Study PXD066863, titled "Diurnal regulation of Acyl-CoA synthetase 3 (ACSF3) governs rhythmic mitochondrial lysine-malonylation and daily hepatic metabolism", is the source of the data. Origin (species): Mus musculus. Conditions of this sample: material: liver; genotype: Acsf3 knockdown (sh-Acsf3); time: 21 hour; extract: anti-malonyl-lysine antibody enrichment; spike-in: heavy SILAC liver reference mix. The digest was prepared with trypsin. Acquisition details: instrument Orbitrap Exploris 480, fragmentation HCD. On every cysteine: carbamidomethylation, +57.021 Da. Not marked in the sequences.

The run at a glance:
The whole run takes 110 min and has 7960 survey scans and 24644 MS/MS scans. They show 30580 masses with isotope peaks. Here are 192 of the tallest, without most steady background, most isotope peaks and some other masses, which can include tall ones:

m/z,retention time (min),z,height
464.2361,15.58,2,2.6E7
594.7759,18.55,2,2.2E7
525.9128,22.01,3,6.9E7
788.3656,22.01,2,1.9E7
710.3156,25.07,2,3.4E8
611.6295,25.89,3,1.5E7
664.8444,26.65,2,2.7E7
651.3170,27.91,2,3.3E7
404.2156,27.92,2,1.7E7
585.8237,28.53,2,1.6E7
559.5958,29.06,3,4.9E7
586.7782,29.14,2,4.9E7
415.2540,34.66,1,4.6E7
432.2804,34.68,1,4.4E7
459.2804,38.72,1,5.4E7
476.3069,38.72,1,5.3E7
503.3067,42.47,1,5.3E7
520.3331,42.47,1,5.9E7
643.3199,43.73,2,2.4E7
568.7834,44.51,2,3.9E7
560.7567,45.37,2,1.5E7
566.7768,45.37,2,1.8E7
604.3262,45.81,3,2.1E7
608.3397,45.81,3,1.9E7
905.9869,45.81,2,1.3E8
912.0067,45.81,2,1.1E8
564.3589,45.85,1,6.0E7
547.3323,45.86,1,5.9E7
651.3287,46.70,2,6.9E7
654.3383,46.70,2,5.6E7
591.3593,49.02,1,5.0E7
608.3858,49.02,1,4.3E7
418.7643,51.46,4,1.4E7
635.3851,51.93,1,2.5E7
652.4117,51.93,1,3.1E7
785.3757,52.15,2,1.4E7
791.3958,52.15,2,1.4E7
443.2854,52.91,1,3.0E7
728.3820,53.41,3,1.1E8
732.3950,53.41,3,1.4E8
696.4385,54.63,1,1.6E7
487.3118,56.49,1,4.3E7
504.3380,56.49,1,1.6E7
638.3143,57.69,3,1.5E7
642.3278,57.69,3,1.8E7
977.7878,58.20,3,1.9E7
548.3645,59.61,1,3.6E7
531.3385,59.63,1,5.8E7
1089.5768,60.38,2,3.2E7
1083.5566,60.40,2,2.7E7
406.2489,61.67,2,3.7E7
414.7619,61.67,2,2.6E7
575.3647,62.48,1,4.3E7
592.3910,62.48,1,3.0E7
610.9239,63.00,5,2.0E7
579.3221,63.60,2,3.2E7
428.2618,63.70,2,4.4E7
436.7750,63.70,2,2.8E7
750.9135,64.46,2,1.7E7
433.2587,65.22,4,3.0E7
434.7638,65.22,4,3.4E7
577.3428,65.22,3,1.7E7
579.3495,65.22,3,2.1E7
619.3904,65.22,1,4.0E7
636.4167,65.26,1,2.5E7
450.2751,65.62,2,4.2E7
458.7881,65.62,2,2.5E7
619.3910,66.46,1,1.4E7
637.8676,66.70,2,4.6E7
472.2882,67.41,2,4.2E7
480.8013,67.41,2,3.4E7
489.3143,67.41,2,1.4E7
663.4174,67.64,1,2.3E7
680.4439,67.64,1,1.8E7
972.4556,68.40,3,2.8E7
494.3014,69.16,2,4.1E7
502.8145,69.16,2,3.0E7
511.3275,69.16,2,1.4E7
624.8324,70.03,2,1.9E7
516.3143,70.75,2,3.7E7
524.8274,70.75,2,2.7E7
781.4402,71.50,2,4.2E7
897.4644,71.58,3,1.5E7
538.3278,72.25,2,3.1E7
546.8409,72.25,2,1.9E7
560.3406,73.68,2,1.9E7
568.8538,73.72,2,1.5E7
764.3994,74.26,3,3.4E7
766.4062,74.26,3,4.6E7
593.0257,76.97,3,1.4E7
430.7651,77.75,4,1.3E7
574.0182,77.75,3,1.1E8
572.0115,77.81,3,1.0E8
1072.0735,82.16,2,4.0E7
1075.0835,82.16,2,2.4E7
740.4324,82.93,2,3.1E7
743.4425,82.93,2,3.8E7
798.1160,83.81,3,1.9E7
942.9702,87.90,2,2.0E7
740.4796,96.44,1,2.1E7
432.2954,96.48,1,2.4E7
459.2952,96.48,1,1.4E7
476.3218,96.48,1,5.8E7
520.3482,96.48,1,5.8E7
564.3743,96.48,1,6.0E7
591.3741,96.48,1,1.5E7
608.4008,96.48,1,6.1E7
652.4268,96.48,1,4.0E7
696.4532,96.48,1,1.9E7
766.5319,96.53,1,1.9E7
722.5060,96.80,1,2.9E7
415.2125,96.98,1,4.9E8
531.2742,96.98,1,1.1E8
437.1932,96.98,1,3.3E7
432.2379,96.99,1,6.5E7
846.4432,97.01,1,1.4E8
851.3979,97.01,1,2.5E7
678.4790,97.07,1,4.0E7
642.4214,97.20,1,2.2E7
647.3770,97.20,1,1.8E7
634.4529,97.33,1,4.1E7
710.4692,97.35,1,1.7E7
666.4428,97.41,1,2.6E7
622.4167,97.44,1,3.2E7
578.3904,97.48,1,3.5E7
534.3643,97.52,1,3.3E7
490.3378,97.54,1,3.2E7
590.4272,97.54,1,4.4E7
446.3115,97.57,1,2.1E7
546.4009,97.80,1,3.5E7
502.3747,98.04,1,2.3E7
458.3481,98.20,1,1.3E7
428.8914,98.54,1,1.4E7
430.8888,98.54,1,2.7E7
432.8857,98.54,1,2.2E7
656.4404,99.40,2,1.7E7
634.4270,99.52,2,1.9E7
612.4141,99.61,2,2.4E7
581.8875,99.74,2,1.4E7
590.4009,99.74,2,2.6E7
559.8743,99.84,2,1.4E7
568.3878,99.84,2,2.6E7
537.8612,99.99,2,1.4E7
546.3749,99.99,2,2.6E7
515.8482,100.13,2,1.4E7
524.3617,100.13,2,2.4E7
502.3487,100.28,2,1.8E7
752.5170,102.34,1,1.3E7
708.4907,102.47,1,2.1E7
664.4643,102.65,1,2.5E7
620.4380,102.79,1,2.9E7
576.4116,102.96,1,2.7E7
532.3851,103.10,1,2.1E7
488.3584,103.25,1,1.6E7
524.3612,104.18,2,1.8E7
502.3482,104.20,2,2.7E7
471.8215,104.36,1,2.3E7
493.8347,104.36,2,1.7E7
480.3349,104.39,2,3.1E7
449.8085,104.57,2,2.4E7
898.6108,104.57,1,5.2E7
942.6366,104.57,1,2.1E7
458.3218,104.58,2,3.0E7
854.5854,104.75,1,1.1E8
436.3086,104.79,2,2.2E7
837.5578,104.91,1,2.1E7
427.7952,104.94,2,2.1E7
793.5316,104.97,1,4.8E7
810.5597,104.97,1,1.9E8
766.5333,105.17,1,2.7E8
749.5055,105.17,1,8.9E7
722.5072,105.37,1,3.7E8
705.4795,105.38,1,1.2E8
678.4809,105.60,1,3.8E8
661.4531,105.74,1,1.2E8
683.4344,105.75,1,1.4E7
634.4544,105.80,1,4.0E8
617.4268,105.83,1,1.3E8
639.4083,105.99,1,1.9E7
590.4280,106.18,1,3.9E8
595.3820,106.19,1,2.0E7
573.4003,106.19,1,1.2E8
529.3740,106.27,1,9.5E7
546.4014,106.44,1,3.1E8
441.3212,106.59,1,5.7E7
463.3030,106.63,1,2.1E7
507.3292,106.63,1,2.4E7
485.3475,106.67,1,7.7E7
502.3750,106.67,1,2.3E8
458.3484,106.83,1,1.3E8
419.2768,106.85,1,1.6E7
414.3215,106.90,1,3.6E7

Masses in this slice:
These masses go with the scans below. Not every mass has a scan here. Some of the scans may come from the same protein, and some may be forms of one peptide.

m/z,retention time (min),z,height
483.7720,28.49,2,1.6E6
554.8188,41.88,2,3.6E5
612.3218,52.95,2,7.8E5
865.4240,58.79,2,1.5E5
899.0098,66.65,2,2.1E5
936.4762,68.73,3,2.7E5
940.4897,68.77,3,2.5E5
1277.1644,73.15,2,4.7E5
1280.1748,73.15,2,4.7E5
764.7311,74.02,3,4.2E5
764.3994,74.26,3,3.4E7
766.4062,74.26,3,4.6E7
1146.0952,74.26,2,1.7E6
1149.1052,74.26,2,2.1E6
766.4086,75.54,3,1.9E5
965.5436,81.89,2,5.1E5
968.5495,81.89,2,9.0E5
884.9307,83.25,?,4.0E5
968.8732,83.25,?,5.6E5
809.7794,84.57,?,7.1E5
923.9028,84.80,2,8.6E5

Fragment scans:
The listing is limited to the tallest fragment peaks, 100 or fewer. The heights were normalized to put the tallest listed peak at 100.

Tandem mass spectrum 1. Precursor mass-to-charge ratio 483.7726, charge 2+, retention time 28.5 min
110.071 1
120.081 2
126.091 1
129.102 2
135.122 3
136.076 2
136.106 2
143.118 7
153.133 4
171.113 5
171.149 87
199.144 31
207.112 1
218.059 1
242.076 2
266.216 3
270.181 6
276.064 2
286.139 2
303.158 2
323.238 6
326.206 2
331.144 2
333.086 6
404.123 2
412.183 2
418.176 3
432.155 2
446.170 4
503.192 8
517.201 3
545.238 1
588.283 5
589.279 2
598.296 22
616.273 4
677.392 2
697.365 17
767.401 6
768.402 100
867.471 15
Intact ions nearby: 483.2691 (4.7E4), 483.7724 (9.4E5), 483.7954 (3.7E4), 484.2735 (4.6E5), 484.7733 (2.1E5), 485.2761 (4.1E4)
Identified fragments:
m/z 153.133: y1 +K(+6.02)
m/z 266.216: y2 +I
m/z 323.238: y3 +G
m/z 598.296: y5 +DC
m/z 697.365: y6 +V
m/z 768.402: y7 +A
m/z 867.471: y8 +V
m/z 199.144: b2 +VV
m/z 270.181: b3 +A
m/z 135.122: y1-H2O
m/z 136.106: y1-NH3
m/z 171.149: a2
m/z 143.118: int VA-CO
m/z 171.113: int VA
m/z 218.059: int CG
m/z 276.064: int DC
m/z 286.139: int AVD
m/z 331.144: int CGI
m/z 333.086: int DCG
m/z 432.155: int VDCG
m/z 446.170: int AVDC
Best candidate: VVAVDCGIK(+6.02)
Match probability: 0.99
Alternatives: n/a
Protein: Carbamoyl-phosphate synthase [ammonia], mitochondrial (Cps1, Q8C196)

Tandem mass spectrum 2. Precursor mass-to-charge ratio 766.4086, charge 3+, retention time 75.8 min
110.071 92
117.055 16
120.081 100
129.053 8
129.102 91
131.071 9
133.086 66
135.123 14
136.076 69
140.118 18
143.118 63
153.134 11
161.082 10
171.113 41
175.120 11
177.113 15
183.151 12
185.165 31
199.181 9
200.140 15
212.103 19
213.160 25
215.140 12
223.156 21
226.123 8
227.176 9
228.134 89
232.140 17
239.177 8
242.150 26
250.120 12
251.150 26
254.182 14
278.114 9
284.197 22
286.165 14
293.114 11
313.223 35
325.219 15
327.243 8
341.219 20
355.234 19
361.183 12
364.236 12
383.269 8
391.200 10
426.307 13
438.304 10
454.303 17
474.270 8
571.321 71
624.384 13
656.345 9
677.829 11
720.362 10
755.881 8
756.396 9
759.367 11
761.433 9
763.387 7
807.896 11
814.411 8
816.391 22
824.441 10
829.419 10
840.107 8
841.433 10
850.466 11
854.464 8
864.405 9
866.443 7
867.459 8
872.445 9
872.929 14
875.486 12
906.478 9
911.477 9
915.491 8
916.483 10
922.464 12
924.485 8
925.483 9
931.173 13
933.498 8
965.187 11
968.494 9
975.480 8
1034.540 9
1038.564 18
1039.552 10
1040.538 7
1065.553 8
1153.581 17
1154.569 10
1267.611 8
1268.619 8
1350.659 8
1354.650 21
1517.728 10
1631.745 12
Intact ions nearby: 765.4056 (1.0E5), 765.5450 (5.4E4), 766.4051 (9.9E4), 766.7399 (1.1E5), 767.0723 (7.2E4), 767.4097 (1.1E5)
Identified fragments:
m/z 153.134: y1 +K(+6.02)
m/z 254.182: y2 +T
m/z 325.219: y3 +A
m/z 438.304: y4 +L
m/z 624.384: y5 +W
m/z 761.433: y6 +H
m/z 875.486: y7 +N
m/z 1038.564: y8 +Y
m/z 1153.581: y9 +D
m/z 1267.611: y10 +N
m/z 1354.650: y11 +S
m/z 677.829: y11 2+
m/z 1517.728: y12 +Y
m/z 759.367: y12 2+
m/z 1631.745: y13 +N
m/z 816.391: y13 2+
m/z 872.929: y14 2+ +L
m/z 922.464: y15 2+ +V
m/z 171.113: b2 +VA
m/z 228.134: b3 +G
m/z 341.219: b4 +L
m/z 454.303: b5 +L
m/z 135.123: y1-H2O
m/z 864.405: y14-NH3 2+
m/z 143.118: a2
m/z 200.140: a3
m/z 313.223: a4
m/z 426.307: a5
m/z 242.150: int AGL
m/z 284.197: int GLL
m/z 355.234: int AGLL
m/z 383.269: int GLLV
m/z 391.200: int LNY
m/z 110.071: Imm-H
m/z 136.076: Imm-Y
m/z 1268.619: y10 isotope
Best candidate: VAGLLVLNYSNDYNHWLATK(+6.02)
Match probability: 0.99
Alternatives: n/a
Protein: Carbamoyl-phosphate synthase [ammonia], mitochondrial (Cps1, Q8C196)

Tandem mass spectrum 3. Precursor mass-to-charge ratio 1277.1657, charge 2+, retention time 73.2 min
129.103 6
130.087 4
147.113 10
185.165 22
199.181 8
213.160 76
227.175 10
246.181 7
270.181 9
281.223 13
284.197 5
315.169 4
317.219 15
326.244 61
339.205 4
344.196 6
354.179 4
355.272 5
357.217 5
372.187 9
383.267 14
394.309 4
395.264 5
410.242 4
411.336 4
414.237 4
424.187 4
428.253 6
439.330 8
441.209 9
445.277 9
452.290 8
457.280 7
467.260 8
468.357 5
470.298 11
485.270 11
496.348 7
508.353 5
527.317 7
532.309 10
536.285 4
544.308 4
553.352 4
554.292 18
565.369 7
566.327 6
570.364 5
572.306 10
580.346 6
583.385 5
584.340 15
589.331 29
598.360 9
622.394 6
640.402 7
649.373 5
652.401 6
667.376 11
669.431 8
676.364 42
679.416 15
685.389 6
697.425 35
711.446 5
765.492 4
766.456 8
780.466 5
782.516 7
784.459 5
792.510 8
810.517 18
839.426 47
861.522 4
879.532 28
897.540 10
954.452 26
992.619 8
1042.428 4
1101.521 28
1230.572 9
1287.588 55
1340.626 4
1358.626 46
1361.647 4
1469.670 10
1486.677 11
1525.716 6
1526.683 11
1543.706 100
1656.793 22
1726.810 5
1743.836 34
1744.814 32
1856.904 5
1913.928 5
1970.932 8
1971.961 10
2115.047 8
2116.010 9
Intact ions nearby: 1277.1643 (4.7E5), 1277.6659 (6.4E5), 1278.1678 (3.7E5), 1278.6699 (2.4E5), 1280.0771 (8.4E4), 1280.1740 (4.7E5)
Identified fragments:
m/z 147.113: y1 +K
m/z 246.181: y2 +V
m/z 317.219: y3 +A
m/z 445.277: y4 +Q
m/z 532.309: y5 +S
m/z 589.331: y6 +G
m/z 676.364: y7 +S
m/z 839.426: y8 +Y
m/z 954.452: y9 +D
m/z 1101.521: y10 +F
m/z 1230.572: y11 +E
m/z 1287.588: y12 +G
m/z 1358.626: y13 +A
m/z 1486.677: y14 +Q
m/z 1543.706: y15 +G
m/z 1656.793: y16 +I
m/z 1743.836: y17 +S
m/z 1856.904: y18 +L
m/z 1913.928: y19 +G
m/z 1970.932: y20 +G
m/z 213.160: b2 +VL
m/z 326.244: b3 +I
m/z 439.330: b4 +L
m/z 496.348: b5 +G
m/z 583.385: b6 +S
m/z 640.402: b7 +G
m/z 697.425: b8 +G
m/z 810.517: b9 +L
m/z 897.540: b10 +S
m/z 129.103: y1-H2O
m/z 130.087: y1-NH3
m/z 428.253: y4-NH3
m/z 572.306: y6-NH3
m/z 1340.626: y13-H2O
m/z 1526.683: y15-NH3
m/z 565.369: b6-H2O
m/z 622.394: b7-H2O
m/z 679.416: b8-H2O
m/z 879.532: b10-H2O
m/z 992.619: b11-H2O
m/z 185.165: a2
m/z 411.336: a4
m/z 468.357: a5
m/z 669.431: a8
m/z 782.516: a9
m/z 199.181: int LI-CO
m/z 227.175: int LI
m/z 284.197: int ILG
m/z 315.169: int LGSG
Best candidate: VLILGSGGLSIGQAGEFDYSGSQAVK
Match probability: 0.99
Alternatives: n/a
Protein: Carbamoyl-phosphate synthase [ammonia], mitochondrial (Cps1, Q8C196)

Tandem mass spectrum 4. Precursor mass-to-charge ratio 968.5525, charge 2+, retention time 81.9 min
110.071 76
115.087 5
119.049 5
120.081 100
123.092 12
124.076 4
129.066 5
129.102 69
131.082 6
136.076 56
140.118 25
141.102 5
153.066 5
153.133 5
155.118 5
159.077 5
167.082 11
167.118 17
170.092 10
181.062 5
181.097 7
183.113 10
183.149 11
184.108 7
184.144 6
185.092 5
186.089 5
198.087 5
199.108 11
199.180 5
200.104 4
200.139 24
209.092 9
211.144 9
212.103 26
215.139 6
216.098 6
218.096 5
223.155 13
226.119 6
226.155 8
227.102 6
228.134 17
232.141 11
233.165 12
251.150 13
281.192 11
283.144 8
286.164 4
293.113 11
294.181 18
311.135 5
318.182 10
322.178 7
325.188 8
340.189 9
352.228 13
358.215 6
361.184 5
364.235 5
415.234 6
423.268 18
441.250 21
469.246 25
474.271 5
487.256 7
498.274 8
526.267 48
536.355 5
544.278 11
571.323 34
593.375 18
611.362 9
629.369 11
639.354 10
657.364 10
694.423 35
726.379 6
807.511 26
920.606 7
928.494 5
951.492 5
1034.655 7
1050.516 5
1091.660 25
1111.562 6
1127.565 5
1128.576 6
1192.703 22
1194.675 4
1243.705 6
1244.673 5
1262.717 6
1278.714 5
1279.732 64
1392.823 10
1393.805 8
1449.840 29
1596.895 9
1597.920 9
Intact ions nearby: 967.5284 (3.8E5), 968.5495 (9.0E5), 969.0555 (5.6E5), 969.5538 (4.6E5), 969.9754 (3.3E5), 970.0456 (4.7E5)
Identified fragments:
m/z 153.133: y1 +K(+6.02)
m/z 281.192: y3 +GA
m/z 352.228: y4 +A
m/z 423.268: y5 +A
m/z 536.355: y6 +L
m/z 593.375: y7 +G
m/z 694.423: y8 +T
m/z 807.511: y9 +I
m/z 1091.660: y12 +GNI
m/z 1192.703: y13 +T
m/z 1279.732: y14 +S
m/z 1392.823: y15 +I
m/z 1449.840: y16 +G
m/z 1596.895: y17 +F
m/z 227.102: b2 +EP
m/z 340.189: b3 +L
m/z 487.256: b4 +F
m/z 544.278: b5 +G
m/z 657.364: b6 +I
m/z 1262.717: y14-NH3
m/z 209.092: b2-H2O
m/z 322.178: b3-H2O
m/z 469.246: b4-H2O
m/z 526.267: b5-H2O
m/z 639.354: b6-H2O
m/z 726.379: b7-H2O
m/z 1111.562: b11-H2O
m/z 199.108: a2
m/z 629.369: a6
m/z 129.066: int AG
m/z 131.082: int TG-CO
m/z 159.077: int TG
m/z 183.149: int PL-CO
m/z 200.104: int AAG
m/z 200.139: int NI-CO
m/z 211.144: int PL
m/z 215.139: int IT
m/z 228.134: int NI
m/z 318.182: int LFG
m/z 358.215: int PLF
m/z 415.234: int PLFG
m/z 120.081: Imm-F
Best candidate: EPLFGISTGNIITGLAAGAK(+6.02)
Match probability: 0.90
Alternatives: n/a
Protein: Carbamoyl-phosphate synthase [ammonia], mitochondrial (Cps1, Q8C196)

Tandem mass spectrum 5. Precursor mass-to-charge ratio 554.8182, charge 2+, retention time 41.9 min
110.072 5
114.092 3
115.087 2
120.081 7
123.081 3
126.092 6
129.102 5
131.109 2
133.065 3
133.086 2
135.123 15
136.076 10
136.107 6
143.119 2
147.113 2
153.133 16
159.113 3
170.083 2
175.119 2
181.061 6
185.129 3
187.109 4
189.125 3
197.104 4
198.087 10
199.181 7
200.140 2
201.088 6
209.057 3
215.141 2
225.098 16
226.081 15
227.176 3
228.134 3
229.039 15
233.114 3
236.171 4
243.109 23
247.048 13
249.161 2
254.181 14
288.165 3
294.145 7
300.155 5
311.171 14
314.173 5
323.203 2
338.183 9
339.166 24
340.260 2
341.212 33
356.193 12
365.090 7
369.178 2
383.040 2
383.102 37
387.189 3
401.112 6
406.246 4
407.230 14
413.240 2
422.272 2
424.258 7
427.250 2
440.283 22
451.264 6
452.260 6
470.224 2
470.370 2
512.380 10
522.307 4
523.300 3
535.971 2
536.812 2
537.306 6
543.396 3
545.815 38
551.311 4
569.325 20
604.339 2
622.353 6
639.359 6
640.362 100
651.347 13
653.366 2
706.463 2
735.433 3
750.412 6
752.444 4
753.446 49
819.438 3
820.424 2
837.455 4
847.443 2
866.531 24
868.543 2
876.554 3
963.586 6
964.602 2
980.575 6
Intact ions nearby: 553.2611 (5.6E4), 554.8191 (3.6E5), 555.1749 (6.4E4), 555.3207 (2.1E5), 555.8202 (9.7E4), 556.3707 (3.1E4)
Identified fragments:
m/z 153.133: y1 +K(+6.02)
m/z 254.181: y2 +T
m/z 341.212: y3 +S
m/z 440.283: y4 +V
m/z 569.325: y5 +E
m/z 640.362: y6 +A
m/z 753.446: y7 +I
m/z 866.531: y8 +L
m/z 980.575: y9 +N
m/z 243.109: b2 +QN
m/z 356.193: b3 +L
m/z 135.123: y1-H2O
m/z 136.107: y1-NH3
m/z 236.171: y2-H2O
m/z 323.203: y3-H2O
m/z 422.272: y4-H2O
m/z 551.311: y5-H2O
m/z 622.353: y6-H2O
m/z 735.433: y7-H2O
m/z 225.098: b2-H2O
m/z 226.081: b2-NH3
m/z 338.183: b3-H2O
m/z 339.166: b3-NH3
m/z 451.264: b4-H2O
m/z 522.307: b5-H2O
m/z 651.347: b6-H2O
m/z 750.412: b7-H2O
m/z 837.455: b8-H2O
m/z 545.815: precursor-H2O 2+
m/z 159.113: int VS-CO
m/z 185.129: int IA
m/z 187.109: int VS
m/z 199.181: int LI-CO
m/z 200.140: int NL-CO
m/z 201.088: int AE
m/z 227.176: int LI
m/z 228.134: int NL
m/z 300.155: int AEV
m/z 314.173: int IAE
m/z 387.189: int AEVS
m/z 413.240: int IAEV
Best candidate: QNLIAEVSTK(+6.02)
Match probability: 0.99
Alternatives: n/a
Protein: Carbamoyl-phosphate synthase [ammonia], mitochondrial (Cps1, Q8C196)

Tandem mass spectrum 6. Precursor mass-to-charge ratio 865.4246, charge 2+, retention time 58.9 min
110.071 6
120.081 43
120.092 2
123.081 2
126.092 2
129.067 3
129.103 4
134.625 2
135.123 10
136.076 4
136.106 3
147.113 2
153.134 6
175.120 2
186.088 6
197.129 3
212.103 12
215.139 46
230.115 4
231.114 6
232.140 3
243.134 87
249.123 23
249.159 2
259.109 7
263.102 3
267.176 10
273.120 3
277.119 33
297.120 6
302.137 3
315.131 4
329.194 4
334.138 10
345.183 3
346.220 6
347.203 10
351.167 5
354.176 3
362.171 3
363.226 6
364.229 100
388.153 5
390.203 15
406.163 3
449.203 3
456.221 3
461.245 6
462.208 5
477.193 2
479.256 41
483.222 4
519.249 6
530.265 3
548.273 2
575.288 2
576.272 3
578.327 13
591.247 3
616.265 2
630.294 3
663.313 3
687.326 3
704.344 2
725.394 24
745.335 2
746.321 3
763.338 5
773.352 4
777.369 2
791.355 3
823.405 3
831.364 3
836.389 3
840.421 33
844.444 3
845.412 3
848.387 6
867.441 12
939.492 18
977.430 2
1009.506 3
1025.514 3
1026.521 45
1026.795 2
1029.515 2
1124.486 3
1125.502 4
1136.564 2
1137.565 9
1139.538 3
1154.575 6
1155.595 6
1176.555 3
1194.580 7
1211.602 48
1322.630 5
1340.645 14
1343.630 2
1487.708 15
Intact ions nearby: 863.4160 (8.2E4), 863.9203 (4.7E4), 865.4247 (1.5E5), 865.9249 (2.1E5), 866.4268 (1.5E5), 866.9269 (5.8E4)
Identified fragments:
m/z 153.134: y1 +K(+6.02)
m/z 267.176: y2 +N
m/z 364.229: y3 +P
m/z 479.256: y4 +D
m/z 578.327: y5 +V
m/z 725.394: y6 +F
m/z 840.421: y7 +D
m/z 939.492: y8 +V
m/z 1026.521: y9 +S
m/z 1154.575: y10 +Q
m/z 1211.602: y11 +G
m/z 1340.645: y12 +E
m/z 1487.708: y13 +F
m/z 243.134: b2 +IE
m/z 390.203: b3 +F
m/z 519.249: b4 +E
m/z 576.272: b5 +G
m/z 791.355: b7 +QS
m/z 135.123: y1-H2O
m/z 136.106: y1-NH3
m/z 346.220: y3-H2O
m/z 347.203: y3-NH3
m/z 461.245: y4-H2O
m/z 1136.564: y10-H2O
m/z 1194.580: y11-NH3
m/z 1322.630: y12-H2O
m/z 773.352: b7-H2O
m/z 215.139: a2
m/z 548.273: a5
m/z 186.088: int GQ
m/z 212.103: int PN
m/z 249.123: int EF-CO
m/z 259.109: int EF-H2O
m/z 263.102: int DF
m/z 273.120: int GQS
m/z 277.119: int EF
m/z 297.120: int EGQ-H2O
m/z 302.137: int SVD
m/z 315.131: int EGQ
m/z 334.138: int FEG
m/z 362.171: int VDF
m/z 388.153: int EFE-H2O
m/z 406.163: int EFE
m/z 449.203: int SVDF
m/z 120.081: Imm-F
Best candidate: IEFEGQSVDFVDPNK(+6.02)
Match probability: 0.99
Alternatives: n/a
Protein: Carbamoyl-phosphate synthase [ammonia], mitochondrial (Cps1, Q8C196)

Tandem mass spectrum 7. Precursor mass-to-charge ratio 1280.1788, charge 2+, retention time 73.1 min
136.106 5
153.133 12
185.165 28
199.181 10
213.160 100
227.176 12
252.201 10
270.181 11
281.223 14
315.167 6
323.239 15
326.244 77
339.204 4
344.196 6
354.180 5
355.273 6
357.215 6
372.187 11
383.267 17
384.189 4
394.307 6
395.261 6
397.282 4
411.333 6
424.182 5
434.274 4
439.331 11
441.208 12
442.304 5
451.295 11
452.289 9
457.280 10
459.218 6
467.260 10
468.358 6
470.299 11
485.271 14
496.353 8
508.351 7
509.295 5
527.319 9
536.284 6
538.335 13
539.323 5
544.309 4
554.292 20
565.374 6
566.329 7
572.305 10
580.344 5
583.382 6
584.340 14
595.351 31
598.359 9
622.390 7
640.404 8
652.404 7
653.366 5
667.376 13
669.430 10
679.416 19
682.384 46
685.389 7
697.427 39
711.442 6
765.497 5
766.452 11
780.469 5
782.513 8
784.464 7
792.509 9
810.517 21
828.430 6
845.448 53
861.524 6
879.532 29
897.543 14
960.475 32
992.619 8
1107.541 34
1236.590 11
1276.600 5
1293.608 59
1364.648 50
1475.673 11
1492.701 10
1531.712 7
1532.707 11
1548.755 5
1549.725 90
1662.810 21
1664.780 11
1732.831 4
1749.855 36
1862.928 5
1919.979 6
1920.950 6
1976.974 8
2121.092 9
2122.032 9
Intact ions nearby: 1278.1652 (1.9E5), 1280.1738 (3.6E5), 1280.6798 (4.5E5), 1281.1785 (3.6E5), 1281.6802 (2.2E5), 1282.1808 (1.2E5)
Against scan 3, the neutral mass is about 6.03 Da heavier. The peaks in common include scan 3's b3, b4, b5, b6, b7, b8, b9 and b10. Moved by the same mass: that scan's y2 to 252.201, y3 to 323.239, y4 to 451.295, y5 to 538.335, y6 to 595.351.
Identified fragments:
m/z 153.133: y1 +K(+6.02)
m/z 252.201: y2 +V
m/z 323.239: y3 +A
m/z 451.295: y4 +Q
m/z 538.335: y5 +S
m/z 595.351: y6 +G
m/z 682.384: y7 +S
m/z 845.448: y8 +Y
m/z 960.475: y9 +D
m/z 1107.541: y10 +F
m/z 1236.590: y11 +E
m/z 1293.608: y12 +G
m/z 1364.648: y13 +A
m/z 1492.701: y14 +Q
m/z 1549.725: y15 +G
m/z 1662.810: y16 +I
m/z 1749.855: y17 +S
m/z 1862.928: y18 +L
m/z 1976.974: y20 +GG
m/z 213.160: b2 +VL
m/z 326.244: b3 +I
m/z 439.331: b4 +L
m/z 496.353: b5 +G
m/z 583.382: b6 +S
m/z 640.404: b7 +G
m/z 697.427: b8 +G
m/z 810.517: b9 +L
m/z 897.543: b10 +S
m/z 136.106: y1-NH3
m/z 434.274: y4-NH3
m/z 828.430: y8-NH3
m/z 1475.673: y14-NH3
m/z 1531.712: y15-H2O
m/z 1532.707: y15-NH3
m/z 1732.831: y17-NH3
m/z 565.374: b6-H2O
m/z 622.390: b7-H2O
m/z 679.416: b8-H2O
m/z 792.509: b9-H2O
m/z 879.532: b10-H2O
m/z 992.619: b11-H2O
m/z 185.165: a2
m/z 411.333: a4
m/z 468.358: a5
m/z 669.430: a8
m/z 782.513: a9
m/z 199.181: int LI-CO
m/z 227.176: int LI
m/z 315.167: int LGSG
m/z 397.282: int LILG
Best candidate: VLILGSGGLSIGQAGEFDYSGSQAVK(+6.02)
Match probability: 0.99
Alternatives: n/a
Protein: Carbamoyl-phosphate synthase [ammonia], mitochondrial (Cps1, Q8C196)

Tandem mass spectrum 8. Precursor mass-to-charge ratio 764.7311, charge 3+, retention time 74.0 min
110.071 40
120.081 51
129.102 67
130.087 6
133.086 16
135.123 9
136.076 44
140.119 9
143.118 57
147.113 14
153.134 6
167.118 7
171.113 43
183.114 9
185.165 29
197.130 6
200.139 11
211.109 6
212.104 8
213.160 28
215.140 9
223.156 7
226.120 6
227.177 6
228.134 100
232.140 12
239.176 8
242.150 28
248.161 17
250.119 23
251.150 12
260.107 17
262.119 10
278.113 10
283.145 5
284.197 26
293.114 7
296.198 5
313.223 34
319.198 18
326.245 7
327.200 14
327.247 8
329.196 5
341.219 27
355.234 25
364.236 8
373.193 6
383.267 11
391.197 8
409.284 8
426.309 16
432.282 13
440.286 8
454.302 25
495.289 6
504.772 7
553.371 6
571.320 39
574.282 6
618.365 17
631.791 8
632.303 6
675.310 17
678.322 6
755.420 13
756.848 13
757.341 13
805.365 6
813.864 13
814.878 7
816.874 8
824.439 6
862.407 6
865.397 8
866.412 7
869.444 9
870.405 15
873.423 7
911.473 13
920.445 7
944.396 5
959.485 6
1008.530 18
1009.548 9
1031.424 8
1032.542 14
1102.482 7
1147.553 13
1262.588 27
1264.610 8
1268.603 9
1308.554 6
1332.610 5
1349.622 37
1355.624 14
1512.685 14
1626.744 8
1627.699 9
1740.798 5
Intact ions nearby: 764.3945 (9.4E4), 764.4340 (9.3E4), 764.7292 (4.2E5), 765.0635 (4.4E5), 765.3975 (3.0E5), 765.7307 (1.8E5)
Compared with scan 2, this peptide measures about 5.03 Da lighter. Recurring here: that scan's b2, b3, b4 and b5. Shifted by that mass, divided by the ion's charge: that scan's y10 to 1262.588, y11 to 1349.622, y11 2+ to 675.310, y12 to 1512.685, y12 2+ to 756.848.
Identified fragments:
m/z 147.113: y1 +K
m/z 248.161: y2 +T
m/z 319.198: y3 +A
m/z 432.282: y4 +L
m/z 618.365: y5 +W
m/z 755.420: y6 +H
m/z 1147.553: y9 +DYN
m/z 574.282: y9 2+
m/z 1262.588: y10 +N(+0.98)
m/z 631.791: y10 2+
m/z 1349.622: y11 +S
m/z 675.310: y11 2+
m/z 1512.685: y12 +Y
m/z 756.848: y12 2+
m/z 813.864: y13 2+ +N
m/z 870.405: y14 2+ +L
m/z 171.113: b2 +VA
m/z 228.134: b3 +G
m/z 341.219: b4 +L
m/z 454.302: b5 +L
m/z 553.371: b6 +V
m/z 129.102: y1-H2O
m/z 130.087: y1-NH3
m/z 143.118: a2
m/z 200.139: a3
m/z 313.223: a4
m/z 426.309: a5
m/z 185.165: int LV-CO
m/z 213.160: int LV
m/z 227.177: int LL
m/z 242.150: int AGL
m/z 250.119: int NY-CO
m/z 278.113: int NY
m/z 284.197: int GLL
m/z 326.245: int LLV
m/z 355.234: int AGLL
m/z 383.267: int GLLV
m/z 391.197: int LNY
m/z 440.286: int LVLN
m/z 110.071: Imm-H
m/z 136.076: Imm-Y
Best candidate: VAGLLVLNYSN(+0.98)DYNHWLATK
Match probability: 0.99
Alternatives: n/a
Protein: Carbamoyl-phosphate synthase [ammonia], mitochondrial (Cps1, Q8C196)

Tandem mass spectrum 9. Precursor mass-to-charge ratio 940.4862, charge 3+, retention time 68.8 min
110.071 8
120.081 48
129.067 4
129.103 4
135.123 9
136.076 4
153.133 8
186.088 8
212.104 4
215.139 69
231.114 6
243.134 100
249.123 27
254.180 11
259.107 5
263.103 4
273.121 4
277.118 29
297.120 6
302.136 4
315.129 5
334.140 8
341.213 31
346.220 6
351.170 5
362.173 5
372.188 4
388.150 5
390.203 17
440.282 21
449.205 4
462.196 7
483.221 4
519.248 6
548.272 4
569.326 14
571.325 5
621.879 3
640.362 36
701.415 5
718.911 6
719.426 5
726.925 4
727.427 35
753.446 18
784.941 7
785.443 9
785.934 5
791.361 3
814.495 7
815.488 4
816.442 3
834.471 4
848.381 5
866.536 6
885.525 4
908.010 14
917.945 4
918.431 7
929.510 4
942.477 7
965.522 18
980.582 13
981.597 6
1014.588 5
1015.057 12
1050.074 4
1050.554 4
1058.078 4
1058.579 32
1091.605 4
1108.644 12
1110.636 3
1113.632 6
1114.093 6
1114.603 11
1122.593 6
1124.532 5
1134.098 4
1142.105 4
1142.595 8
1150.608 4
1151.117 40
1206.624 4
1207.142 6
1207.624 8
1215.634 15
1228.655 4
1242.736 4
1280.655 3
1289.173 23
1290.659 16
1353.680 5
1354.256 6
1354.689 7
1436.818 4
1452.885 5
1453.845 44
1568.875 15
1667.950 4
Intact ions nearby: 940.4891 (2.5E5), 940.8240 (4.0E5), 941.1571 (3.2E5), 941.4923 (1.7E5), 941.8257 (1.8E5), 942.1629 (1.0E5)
Compared with scan 6, the neutral mass is about 1089.60 Da heavier. Shared peaks include that scan's b2, b3, b4, b7 and y1. Shifted by that mass: that scan's y3 to 1453.845 (y13 here), y4 to 1568.875 (y14 here), y5 to 1667.950 (y15 here).
Identified fragments:
m/z 153.133: y1 +K(+6.02)
m/z 254.180: y2 +T
m/z 341.213: y3 +S
m/z 440.282: y4 +V
m/z 569.326: y5 +E
m/z 640.362: y6 +A
m/z 753.446: y7 +I
m/z 866.536: y8 +L
m/z 980.582: y9 +N
m/z 1108.644: y10 +Q
m/z 1242.736: y11 +K(+6.02)
m/z 621.879: y11 2+
m/z 1453.845: y13 +PN
m/z 727.427: y13 2+
m/z 1568.875: y14 +D
m/z 784.941: y14 2+
m/z 1667.950: y15 +V
m/z 834.471: y15 2+
m/z 908.010: y16 2+ +F
m/z 965.522: y17 2+ +D
m/z 1015.057: y18 2+ +V
m/z 1058.579: y19 2+ +S
m/z 1122.593: y20 2+ +Q
m/z 1151.117: y21 2+ +G
m/z 1215.634: y22 2+ +E
m/z 1289.173: y23 2+ +F
m/z 1353.680: y24 2+ +E
m/z 243.134: b2 +IE
m/z 390.203: b3 +F
m/z 519.248: b4 +E
m/z 791.361: b7 +GQS
m/z 135.123: y1-H2O
m/z 1091.605: y10-NH3
m/z 1436.818: y13-NH3
m/z 718.911: y13-NH3 2+
m/z 1114.093: y20-NH3 2+
m/z 1142.105: y21-H2O 2+
m/z 1142.595: y21-NH3 2+
m/z 1206.624: y22-H2O 2+
m/z 1280.655: y23-NH3 2+
m/z 372.188: b3-H2O
m/z 215.139: a2
m/z 186.088: int GQ
m/z 212.104: int PN
m/z 249.123: int EF-CO
m/z 259.107: int EF-H2O
m/z 263.103: int DF
m/z 273.121: int GQS
m/z 277.118: int EF
m/z 297.120: int EGQ-H2O
m/z 302.136: int SVD
m/z 315.129: int EGQ
m/z 334.140: int FEG
m/z 346.220: int PNK(+6.02)
m/z 362.173: int VDF
m/z 449.205: int SVDF
m/z 120.081: Imm-F
m/z 785.443: y14 2+ isotope
m/z 1114.603: y20-NH3 2+ isotope
Best candidate: IEFEGQSVDFVDPNK(+6.02)QNLIAEVSTK(+6.02)
Match probability: 0.99
Alternatives: n/a
Protein: Carbamoyl-phosphate synthase [ammonia], mitochondrial (Cps1, Q8C196)

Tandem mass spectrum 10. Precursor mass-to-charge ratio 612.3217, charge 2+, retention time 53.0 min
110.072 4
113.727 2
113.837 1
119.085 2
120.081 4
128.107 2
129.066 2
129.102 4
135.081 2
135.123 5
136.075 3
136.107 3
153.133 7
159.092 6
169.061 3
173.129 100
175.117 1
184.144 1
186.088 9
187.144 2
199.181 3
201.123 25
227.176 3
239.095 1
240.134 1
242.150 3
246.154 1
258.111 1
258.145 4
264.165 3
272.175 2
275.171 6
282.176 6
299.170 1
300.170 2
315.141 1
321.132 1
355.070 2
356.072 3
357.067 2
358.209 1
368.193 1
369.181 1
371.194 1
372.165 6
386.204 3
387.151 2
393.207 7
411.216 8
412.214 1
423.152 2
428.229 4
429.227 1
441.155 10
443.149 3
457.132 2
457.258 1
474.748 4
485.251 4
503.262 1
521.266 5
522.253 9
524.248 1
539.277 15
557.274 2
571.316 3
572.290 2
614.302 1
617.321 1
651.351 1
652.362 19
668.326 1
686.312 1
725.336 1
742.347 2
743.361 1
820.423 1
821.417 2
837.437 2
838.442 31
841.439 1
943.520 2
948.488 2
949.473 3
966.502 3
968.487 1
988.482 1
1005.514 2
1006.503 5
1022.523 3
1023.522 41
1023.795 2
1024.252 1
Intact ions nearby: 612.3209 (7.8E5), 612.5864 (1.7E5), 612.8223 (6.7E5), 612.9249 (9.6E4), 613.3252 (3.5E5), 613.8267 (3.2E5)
Identified fragments:
m/z 153.133: y1 +K(+6.02)
m/z 282.176: y2 +E
m/z 411.216: y3 +E
m/z 539.277: y4 +Q
m/z 652.362: y5 +L
m/z 838.442: y6 +W
m/z 966.502: y7 +Q
m/z 1023.522: y8 +G
m/z 201.123: b2 +SL
m/z 258.145: b3 +G
m/z 386.204: b4 +Q
m/z 135.123: y1-H2O
m/z 136.107: y1-NH3
m/z 264.165: y2-H2O
m/z 393.207: y3-H2O
m/z 521.266: y4-H2O
m/z 522.253: y4-NH3
m/z 820.423: y6-H2O
m/z 821.417: y6-NH3
m/z 948.488: y7-H2O
m/z 949.473: y7-NH3
m/z 474.748: y7-H2O 2+
m/z 1005.514: y8-H2O
m/z 1006.503: y8-NH3
m/z 503.262: y8-H2O 2+
m/z 240.134: b3-H2O
m/z 368.193: b4-H2O
m/z 369.181: b4-NH3
m/z 173.129: a2
m/z 358.209: a4
m/z 186.088: int GQ
m/z 242.150: int LQ
m/z 258.111: int QE
m/z 272.175: int WL-CO
m/z 299.170: int LGQ
m/z 300.170: int WL
m/z 371.194: int LQE
m/z 372.165: int GQW
m/z 387.151: int QEE
m/z 428.229: int QWL
m/z 485.251: int LGQW
m/z 557.274: int WLQE
m/z 159.092: Imm-W
Best candidate: SLGQWLQEEK(+6.02)
Match probability: 0.99
Alternatives: n/a
Protein: Carbamoyl-phosphate synthase [ammonia], mitochondrial (Cps1, Q8C196)

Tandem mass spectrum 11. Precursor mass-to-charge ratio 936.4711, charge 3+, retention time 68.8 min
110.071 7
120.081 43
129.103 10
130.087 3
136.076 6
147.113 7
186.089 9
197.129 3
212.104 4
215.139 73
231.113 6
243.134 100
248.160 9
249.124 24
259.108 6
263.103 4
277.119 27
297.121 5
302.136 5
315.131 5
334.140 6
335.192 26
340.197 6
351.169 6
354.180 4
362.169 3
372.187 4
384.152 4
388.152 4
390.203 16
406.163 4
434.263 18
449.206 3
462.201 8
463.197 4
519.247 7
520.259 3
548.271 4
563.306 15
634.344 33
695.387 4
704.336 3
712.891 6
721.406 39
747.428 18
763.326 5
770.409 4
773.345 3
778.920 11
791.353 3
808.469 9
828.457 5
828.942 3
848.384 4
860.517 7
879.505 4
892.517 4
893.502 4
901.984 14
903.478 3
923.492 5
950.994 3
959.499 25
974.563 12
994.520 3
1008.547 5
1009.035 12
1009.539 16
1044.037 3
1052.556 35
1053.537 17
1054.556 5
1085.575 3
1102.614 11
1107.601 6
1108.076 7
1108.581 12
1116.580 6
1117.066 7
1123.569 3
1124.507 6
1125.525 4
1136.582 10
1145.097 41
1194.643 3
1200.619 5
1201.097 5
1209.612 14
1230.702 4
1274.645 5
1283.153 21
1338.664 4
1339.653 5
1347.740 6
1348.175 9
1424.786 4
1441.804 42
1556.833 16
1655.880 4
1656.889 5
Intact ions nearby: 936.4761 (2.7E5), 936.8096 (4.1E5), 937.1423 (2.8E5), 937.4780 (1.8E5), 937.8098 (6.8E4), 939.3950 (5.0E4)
Compared with scan 9, the neutral mass is about 12.05 Da lighter. Recurring here: that scan's b2, b3, b4 and b7. Moved by the same mass, divided by the ion's charge: that scan's y11 to 1230.702, y13 to 1441.804, y13 2+ to 721.406, y14 to 1556.833, y14 2+ to 778.920.
Identified fragments:
m/z 147.113: y1 +K
m/z 248.160: y2 +T
m/z 335.192: y3 +S
m/z 434.263: y4 +V
m/z 563.306: y5 +E
m/z 634.344: y6 +A
m/z 747.428: y7 +I
m/z 860.517: y8 +L
m/z 974.563: y9 +N
m/z 1102.614: y10 +Q
m/z 1230.702: y11 +K
m/z 1441.804: y13 +PN
m/z 721.406: y13 2+
m/z 1556.833: y14 +D
m/z 778.920: y14 2+
m/z 1655.880: y15 +V
m/z 828.457: y15 2+
m/z 901.984: y16 2+ +F
m/z 959.499: y17 2+ +D
m/z 1009.035: y18 2+ +V
m/z 1052.556: y19 2+ +S
m/z 1116.580: y20 2+ +Q
m/z 1145.097: y21 2+ +G
m/z 1209.612: y22 2+ +E
m/z 1283.153: y23 2+ +F
m/z 243.134: b2 +IE
m/z 390.203: b3 +F
m/z 519.247: b4 +E
m/z 704.336: b6 +GQ
m/z 791.353: b7 +S
m/z 129.103: y1-H2O
m/z 130.087: y1-NH3
m/z 1085.575: y10-NH3
m/z 1424.786: y13-NH3
m/z 712.891: y13-NH3 2+
m/z 770.409: y14-NH3 2+
m/z 950.994: y17-NH3 2+
m/z 1044.037: y19-NH3 2+
m/z 1108.076: y20-NH3 2+
m/z 1136.582: y21-NH3 2+
m/z 1200.619: y22-H2O 2+
m/z 1201.097: y22-NH3 2+
m/z 1274.645: y23-NH3 2+
m/z 1338.664: y24-H2O 2+
m/z 372.187: b3-H2O
m/z 773.345: b7-H2O
m/z 215.139: a2
m/z 186.089: int GQ
m/z 212.104: int PN
m/z 249.124: int EF-CO
m/z 259.108: int EF-H2O
m/z 263.103: int DF
m/z 277.119: int EF
m/z 297.121: int EGQ-H2O
m/z 302.136: int SVD
m/z 315.131: int EGQ
m/z 334.140: int FEG
m/z 340.197: int PNK
m/z 362.169: int VDF
m/z 388.152: int EFE-H2O
m/z 406.163: int EFE
m/z 449.206: int SVDF
m/z 462.201: int FEGQ
m/z 695.387: int PNKQNL
m/z 120.081: Imm-F
m/z 1009.539: y18 2+ isotope
m/z 1108.581: y20-NH3 2+ isotope
m/z 1656.889: y15 isotope
Best candidate: IEFEGQSVDFVDPNKQNLIAEVSTK
Match probability: 0.99
Alternatives: n/a
Protein: Carbamoyl-phosphate synthase [ammonia], mitochondrial (Cps1, Q8C196)

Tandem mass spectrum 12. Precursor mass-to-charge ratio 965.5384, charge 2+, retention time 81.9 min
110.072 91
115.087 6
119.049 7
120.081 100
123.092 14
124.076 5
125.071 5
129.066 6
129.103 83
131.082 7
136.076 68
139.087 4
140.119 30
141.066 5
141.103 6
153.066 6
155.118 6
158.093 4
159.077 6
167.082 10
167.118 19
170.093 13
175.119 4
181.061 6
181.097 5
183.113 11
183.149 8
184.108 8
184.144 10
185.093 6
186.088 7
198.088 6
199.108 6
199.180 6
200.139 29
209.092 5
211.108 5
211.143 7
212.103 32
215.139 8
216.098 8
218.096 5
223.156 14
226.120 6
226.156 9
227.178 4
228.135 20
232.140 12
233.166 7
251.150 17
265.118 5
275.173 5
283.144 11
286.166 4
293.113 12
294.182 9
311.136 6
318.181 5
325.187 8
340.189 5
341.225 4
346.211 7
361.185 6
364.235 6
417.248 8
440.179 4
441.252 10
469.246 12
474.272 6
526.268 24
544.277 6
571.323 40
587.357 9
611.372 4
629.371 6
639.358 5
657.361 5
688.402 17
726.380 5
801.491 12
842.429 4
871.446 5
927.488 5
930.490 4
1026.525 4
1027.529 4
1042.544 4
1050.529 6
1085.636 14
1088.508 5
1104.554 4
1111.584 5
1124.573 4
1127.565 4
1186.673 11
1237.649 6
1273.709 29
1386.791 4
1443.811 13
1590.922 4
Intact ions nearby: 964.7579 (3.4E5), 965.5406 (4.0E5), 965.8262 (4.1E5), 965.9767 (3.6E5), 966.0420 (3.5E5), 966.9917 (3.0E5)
Compared with scan 4, this peptide measures about 6.03 Da lighter. The peaks in common include that scan's b3, b5 and b6. Moved by the same mass: that scan's y5 to 417.248, y7 to 587.357, y8 to 688.402, y9 to 801.491, y12 to 1085.636.
Identified fragments:
m/z 275.173: y3 +GAK
m/z 346.211: y4 +A
m/z 417.248: y5 +A
m/z 587.357: y7 +GL
m/z 688.402: y8 +T
m/z 801.491: y9 +I
m/z 1085.636: y12 +GNI
m/z 1186.673: y13 +T
m/z 1273.709: y14 +S
m/z 1386.791: y15 +I
m/z 1443.811: y16 +G
m/z 340.189: b3 +EPL
m/z 544.277: b5 +FG
m/z 657.361: b6 +I
m/z 129.103: y1-H2O
m/z 200.139: y2-H2O
m/z 209.092: b2-H2O
m/z 469.246: b4-H2O
m/z 526.268: b5-H2O
m/z 639.358: b6-H2O
m/z 726.380: b7-H2O
m/z 1111.584: b11-H2O
m/z 199.108: a2
m/z 629.371: a6
m/z 318.181: int LFG
m/z 120.081: Imm-F
Best candidate: EPLFGISTGNIITGLAAGAK
Match probability: 0.99
Alternatives: n/a
Protein: Carbamoyl-phosphate synthase [ammonia], mitochondrial (Cps1, Q8C196)

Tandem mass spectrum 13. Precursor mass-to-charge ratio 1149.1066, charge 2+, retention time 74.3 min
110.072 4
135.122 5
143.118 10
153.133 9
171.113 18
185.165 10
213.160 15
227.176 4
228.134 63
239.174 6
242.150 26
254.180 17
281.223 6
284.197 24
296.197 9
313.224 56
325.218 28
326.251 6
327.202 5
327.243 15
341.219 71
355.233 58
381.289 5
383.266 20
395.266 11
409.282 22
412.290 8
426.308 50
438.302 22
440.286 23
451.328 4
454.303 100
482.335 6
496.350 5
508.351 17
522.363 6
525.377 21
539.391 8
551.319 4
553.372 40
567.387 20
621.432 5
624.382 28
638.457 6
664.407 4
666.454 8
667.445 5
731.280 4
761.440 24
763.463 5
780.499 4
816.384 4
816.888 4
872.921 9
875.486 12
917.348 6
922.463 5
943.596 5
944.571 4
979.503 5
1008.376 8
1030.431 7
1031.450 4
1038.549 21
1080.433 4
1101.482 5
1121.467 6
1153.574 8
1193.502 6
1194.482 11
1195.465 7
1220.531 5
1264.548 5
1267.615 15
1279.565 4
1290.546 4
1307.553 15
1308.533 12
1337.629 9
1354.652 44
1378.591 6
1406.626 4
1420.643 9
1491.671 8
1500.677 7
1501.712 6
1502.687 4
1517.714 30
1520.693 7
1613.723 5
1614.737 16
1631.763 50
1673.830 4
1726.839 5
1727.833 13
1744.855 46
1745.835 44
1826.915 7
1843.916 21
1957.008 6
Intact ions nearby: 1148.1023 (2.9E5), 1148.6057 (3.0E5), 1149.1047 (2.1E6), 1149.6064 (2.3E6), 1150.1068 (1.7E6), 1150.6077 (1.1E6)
The same neutral mass as scan 2, at another charge, but 2 min earlier. Shared peaks include scan 2's y9, y10, y11, y12, y13, y13 2+, y14 2+ and y15 2+.
Identified fragments:
m/z 153.133: y1 +K(+6.02)
m/z 254.180: y2 +T
m/z 325.218: y3 +A
m/z 438.302: y4 +L
m/z 624.382: y5 +W
m/z 761.440: y6 +H
m/z 875.486: y7 +N
m/z 1038.549: y8 +Y
m/z 1153.574: y9 +D
m/z 1267.615: y10 +N
m/z 1354.652: y11 +S
m/z 1517.714: y12 +Y
m/z 1631.763: y13 +N
m/z 816.384: y13 2+
m/z 1744.855: y14 +L
m/z 872.921: y14 2+
m/z 1843.916: y15 +V
m/z 922.463: y15 2+
m/z 1957.008: y16 +L
m/z 171.113: b2 +VA
m/z 228.134: b3 +G
m/z 341.219: b4 +L
m/z 454.303: b5 +L
m/z 553.372: b6 +V
m/z 666.454: b7 +L
m/z 780.499: b8 +N
m/z 1673.830: b15
m/z 135.122: y1-H2O
m/z 1337.629: y11-NH3
m/z 1500.677: y12-NH3
m/z 1614.737: y13-NH3
m/z 1726.839: y14-H2O
m/z 143.118: a2
m/z 313.224: a4
m/z 426.308: a5
m/z 525.377: a6
m/z 638.457: a7
m/z 185.165: int LV-CO
m/z 213.160: int LV
m/z 227.176: int LL
m/z 242.150: int AGL
m/z 284.197: int GLL
m/z 327.202: int VLN
m/z 355.233: int AGLL
m/z 383.266: int GLLV
m/z 440.286: int LVLN
m/z 110.072: Imm-H
m/z 816.888: y13 2+ isotope
Best candidate: VAGLLVLNYSNDYNHWLATK(+6.02)
Match probability: 0.99
Alternatives: n/a
Protein: Carbamoyl-phosphate synthase [ammonia], mitochondrial (Cps1, Q8C196)

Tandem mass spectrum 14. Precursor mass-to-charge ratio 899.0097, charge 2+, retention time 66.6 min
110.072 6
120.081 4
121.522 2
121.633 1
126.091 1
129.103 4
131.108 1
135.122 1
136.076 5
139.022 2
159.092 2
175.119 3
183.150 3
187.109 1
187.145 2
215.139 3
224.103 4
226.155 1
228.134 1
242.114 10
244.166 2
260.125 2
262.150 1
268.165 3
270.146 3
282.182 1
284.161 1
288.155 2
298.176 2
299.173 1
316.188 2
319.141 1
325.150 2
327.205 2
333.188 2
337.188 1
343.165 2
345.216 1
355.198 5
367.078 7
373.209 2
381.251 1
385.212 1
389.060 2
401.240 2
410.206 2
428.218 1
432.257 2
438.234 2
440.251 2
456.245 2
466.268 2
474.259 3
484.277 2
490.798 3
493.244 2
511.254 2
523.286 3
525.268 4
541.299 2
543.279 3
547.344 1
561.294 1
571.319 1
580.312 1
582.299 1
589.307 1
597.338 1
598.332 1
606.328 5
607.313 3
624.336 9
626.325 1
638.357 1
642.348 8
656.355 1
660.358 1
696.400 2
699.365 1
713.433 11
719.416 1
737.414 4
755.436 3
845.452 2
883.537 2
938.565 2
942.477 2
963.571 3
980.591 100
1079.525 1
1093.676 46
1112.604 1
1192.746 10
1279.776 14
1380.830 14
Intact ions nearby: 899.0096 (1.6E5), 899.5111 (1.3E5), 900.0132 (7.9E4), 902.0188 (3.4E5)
Identified fragments:
m/z 175.119: y1 +R
m/z 262.150: y2 +S
m/z 333.188: y3 +A
m/z 432.257: y4 +V
m/z 713.433: y7 +PAL
m/z 260.125: b3 +GTT
m/z 373.209: b4 +I
m/z 474.259: b5 +T
m/z 561.294: b6 +S
m/z 660.358: b7 +V
m/z 696.400: y7-NH3
m/z 242.114: b3-H2O
m/z 355.198: b4-H2O
m/z 456.245: b5-H2O
m/z 543.279: b6-H2O
m/z 642.348: b7-H2O
m/z 755.436: b8-H2O
m/z 345.216: a4
Best candidate: GTTITSVLPK(+86.00)PALVASR
Match probability: 0.99
Alternatives: n/a
Protein: Carbamoyl-phosphate synthase [ammonia], mitochondrial (Cps1, Q8C196)

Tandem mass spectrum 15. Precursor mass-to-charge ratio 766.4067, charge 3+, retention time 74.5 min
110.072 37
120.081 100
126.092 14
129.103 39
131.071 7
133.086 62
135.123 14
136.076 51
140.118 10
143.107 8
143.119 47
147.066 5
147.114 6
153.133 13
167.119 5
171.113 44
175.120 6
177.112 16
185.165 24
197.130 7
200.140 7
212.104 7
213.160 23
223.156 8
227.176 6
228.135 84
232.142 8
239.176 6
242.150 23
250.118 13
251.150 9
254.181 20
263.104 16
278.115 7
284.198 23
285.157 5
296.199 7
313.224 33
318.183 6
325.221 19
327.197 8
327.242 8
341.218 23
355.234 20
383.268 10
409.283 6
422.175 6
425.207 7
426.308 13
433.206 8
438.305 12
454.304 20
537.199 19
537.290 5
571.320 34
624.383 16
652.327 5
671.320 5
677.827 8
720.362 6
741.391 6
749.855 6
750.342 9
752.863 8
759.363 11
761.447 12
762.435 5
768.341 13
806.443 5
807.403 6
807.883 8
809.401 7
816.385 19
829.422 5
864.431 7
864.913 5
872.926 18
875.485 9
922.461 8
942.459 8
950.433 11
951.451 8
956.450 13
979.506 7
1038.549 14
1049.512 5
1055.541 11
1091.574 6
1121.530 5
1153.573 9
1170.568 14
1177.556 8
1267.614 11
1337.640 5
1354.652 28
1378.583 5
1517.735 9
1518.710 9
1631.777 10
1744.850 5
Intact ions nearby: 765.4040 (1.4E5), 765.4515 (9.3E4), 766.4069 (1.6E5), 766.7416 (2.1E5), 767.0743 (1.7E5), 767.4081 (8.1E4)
Same neutral mass as scan 13, in a different charge state and at about the same time. Recurring here: that scan's y9, y10, y11, y13, y13 2+, y14, y14 2+ and y15 2+.
Identified fragments:
m/z 153.133: y1 +K(+6.02)
m/z 254.181: y2 +T
m/z 325.221: y3 +A
m/z 438.305: y4 +L
m/z 624.383: y5 +W
m/z 761.447: y6 +H
m/z 875.485: y7 +N
m/z 1038.549: y8 +Y
m/z 1153.573: y9 +D
m/z 1267.614: y10 +N
m/z 1354.652: y11 +S
m/z 677.827: y11 2+
m/z 759.363: y12 2+ +Y
m/z 1631.777: y13 +N
m/z 816.385: y13 2+
m/z 1744.850: y14 +L
m/z 872.926: y14 2+
m/z 922.461: y15 2+ +V
m/z 171.113: b2 +VA
m/z 228.135: b3 +G
m/z 341.218: b4 +L
m/z 454.304: b5 +L
m/z 135.123: y1-H2O
m/z 1337.640: y11-NH3
m/z 1055.541: y18-NH3 2+
m/z 143.119: a2
m/z 200.140: a3
m/z 313.224: a4
m/z 426.308: a5
m/z 185.165: int LV-CO
m/z 213.160: int LV
m/z 227.176: int LL
m/z 242.150: int AGL
m/z 250.118: int NY-CO
m/z 278.115: int NY
m/z 284.198: int GLL
m/z 355.234: int AGLL
m/z 383.268: int GLLV
m/z 110.072: Imm-H
m/z 136.076: Imm-Y
Best candidate: VAGLLVLNYSNDYNHWLATK(+6.02)
Match probability: 0.99
Alternatives: n/a
Protein: Carbamoyl-phosphate synthase [ammonia], mitochondrial (Cps1, Q8C196)

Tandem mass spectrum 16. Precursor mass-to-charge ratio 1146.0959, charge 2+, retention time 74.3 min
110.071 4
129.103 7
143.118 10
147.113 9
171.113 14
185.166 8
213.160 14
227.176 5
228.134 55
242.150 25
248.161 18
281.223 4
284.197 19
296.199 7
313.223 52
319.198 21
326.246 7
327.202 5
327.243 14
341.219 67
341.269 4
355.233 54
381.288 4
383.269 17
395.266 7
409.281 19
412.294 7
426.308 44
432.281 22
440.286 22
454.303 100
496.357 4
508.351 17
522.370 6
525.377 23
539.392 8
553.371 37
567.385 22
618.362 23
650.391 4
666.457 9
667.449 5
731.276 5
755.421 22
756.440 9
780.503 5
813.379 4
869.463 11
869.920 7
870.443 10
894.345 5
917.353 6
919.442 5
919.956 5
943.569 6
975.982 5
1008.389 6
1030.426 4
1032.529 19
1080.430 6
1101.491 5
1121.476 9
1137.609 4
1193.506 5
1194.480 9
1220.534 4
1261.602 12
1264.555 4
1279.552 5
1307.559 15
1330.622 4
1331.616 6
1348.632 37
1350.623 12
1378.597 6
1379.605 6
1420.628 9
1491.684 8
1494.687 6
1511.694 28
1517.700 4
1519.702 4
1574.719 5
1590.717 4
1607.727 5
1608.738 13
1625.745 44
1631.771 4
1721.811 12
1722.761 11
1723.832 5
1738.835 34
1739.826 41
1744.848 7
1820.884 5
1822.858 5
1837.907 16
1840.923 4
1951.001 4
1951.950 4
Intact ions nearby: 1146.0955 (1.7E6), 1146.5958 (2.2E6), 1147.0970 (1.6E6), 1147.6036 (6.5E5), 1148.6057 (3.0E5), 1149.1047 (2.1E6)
Relative to scan 8, the neutral mass is about 0.99 Da lighter. The peaks in common include that scan's b5, b6, y1, y2, y3, y4, y5 and y6. Shifted by that mass, divided by the ion's charge: scan 8's y10 to 1261.602, y11 to 1348.632, y12 to 1511.694, y13 2+ to 813.379, y14 2+ to 869.920.
Identified fragments:
m/z 147.113: y1 +K
m/z 248.161: y2 +T
m/z 319.198: y3 +A
m/z 432.281: y4 +L
m/z 618.362: y5 +W
m/z 755.421: y6 +H
m/z 869.463: y7 +N
m/z 1032.529: y8 +Y
m/z 1261.602: y10 +ND
m/z 1348.632: y11 +S
m/z 1511.694: y12 +Y
m/z 1625.745: y13 +N
m/z 813.379: y13 2+
m/z 1738.835: y14 +L
m/z 869.920: y14 2+
m/z 1837.907: y15 +V
m/z 919.442: y15 2+
m/z 975.982: y16 2+ +L
m/z 171.113: b2 +VA
m/z 228.134: b3 +G
m/z 341.219: b4 +L
m/z 454.303: b5 +L
m/z 553.371: b6 +V
m/z 666.457: b7 +L
m/z 780.503: b8 +N
m/z 943.569: b9 +Y
m/z 129.103: y1-H2O
m/z 1330.622: y11-H2O
m/z 1331.616: y11-NH3
m/z 1607.727: y13-H2O
m/z 1721.811: y14-NH3
m/z 143.118: a2
m/z 313.223: a4
m/z 426.308: a5
m/z 525.377: a6
m/z 185.166: int LV-CO
m/z 213.160: int LV
m/z 227.176: int LL
m/z 242.150: int AGL
m/z 284.197: int GLL
m/z 326.246: int LLV
m/z 327.202: int VLN
m/z 355.233: int AGLL
m/z 383.269: int GLLV
m/z 440.286: int LVLN
m/z 110.071: Imm-H
m/z 1739.826: y14 isotope
Best candidate: VAGLLVLNYSNDYNHWLATK
Match probability: 0.99
Alternatives: n/a
Protein: Carbamoyl-phosphate synthase [ammonia], mitochondrial (Cps1, Q8C196)

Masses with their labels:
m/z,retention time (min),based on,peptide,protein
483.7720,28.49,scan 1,VVAVDCGIK(+6.02),Cps1
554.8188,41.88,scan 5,QNLIAEVSTK(+6.02),Cps1
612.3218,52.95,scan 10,SLGQWLQEEK(+6.02),Cps1
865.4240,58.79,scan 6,IEFEGQSVDFVDPNK(+6.02),Cps1
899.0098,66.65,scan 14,GTTITSVLPK(+86.00)PALVASR,Cps1
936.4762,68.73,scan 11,IEFEGQSVDFVDPNKQNLIAEVSTK,Cps1
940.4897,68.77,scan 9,IEFEGQSVDFVDPNK(+6.02)QNLIAEVSTK(+6.02),Cps1
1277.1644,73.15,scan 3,VLILGSGGLSIGQAGEFDYSGSQAVK,Cps1
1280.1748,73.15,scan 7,VLILGSGGLSIGQAGEFDYSGSQAVK(+6.02),Cps1
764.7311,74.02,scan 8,VAGLLVLNYSN(+0.98)DYNHWLATK,Cps1
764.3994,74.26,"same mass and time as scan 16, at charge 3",VAGLLVLNYSNDYNHWLATK,Cps1
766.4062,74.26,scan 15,VAGLLVLNYSNDYNHWLATK(+6.02),Cps1
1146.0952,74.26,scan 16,VAGLLVLNYSNDYNHWLATK,Cps1
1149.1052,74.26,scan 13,VAGLLVLNYSNDYNHWLATK(+6.02),Cps1
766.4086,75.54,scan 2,VAGLLVLNYSNDYNHWLATK(+6.02),Cps1
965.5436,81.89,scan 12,EPLFGISTGNIITGLAAGAK,Cps1
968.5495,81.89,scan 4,EPLFGISTGNIITGLAAGAK(+6.02),Cps1
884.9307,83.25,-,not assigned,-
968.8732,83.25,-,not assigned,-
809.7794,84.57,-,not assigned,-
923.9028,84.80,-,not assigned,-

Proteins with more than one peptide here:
- Scans 1, 2, 3, 4, 5, 6, 7, 8, 9, 10, 11, 12, 13, 14, 15 and 16: 9 peptides of Carbamoyl-phosphate synthase [ammonia], mitochondrial (Cps1, Q8C196). These scans cover residues 128-157, 183-207, 220-228, 288-307, 403-419 and 425-450 of its 1500 residues.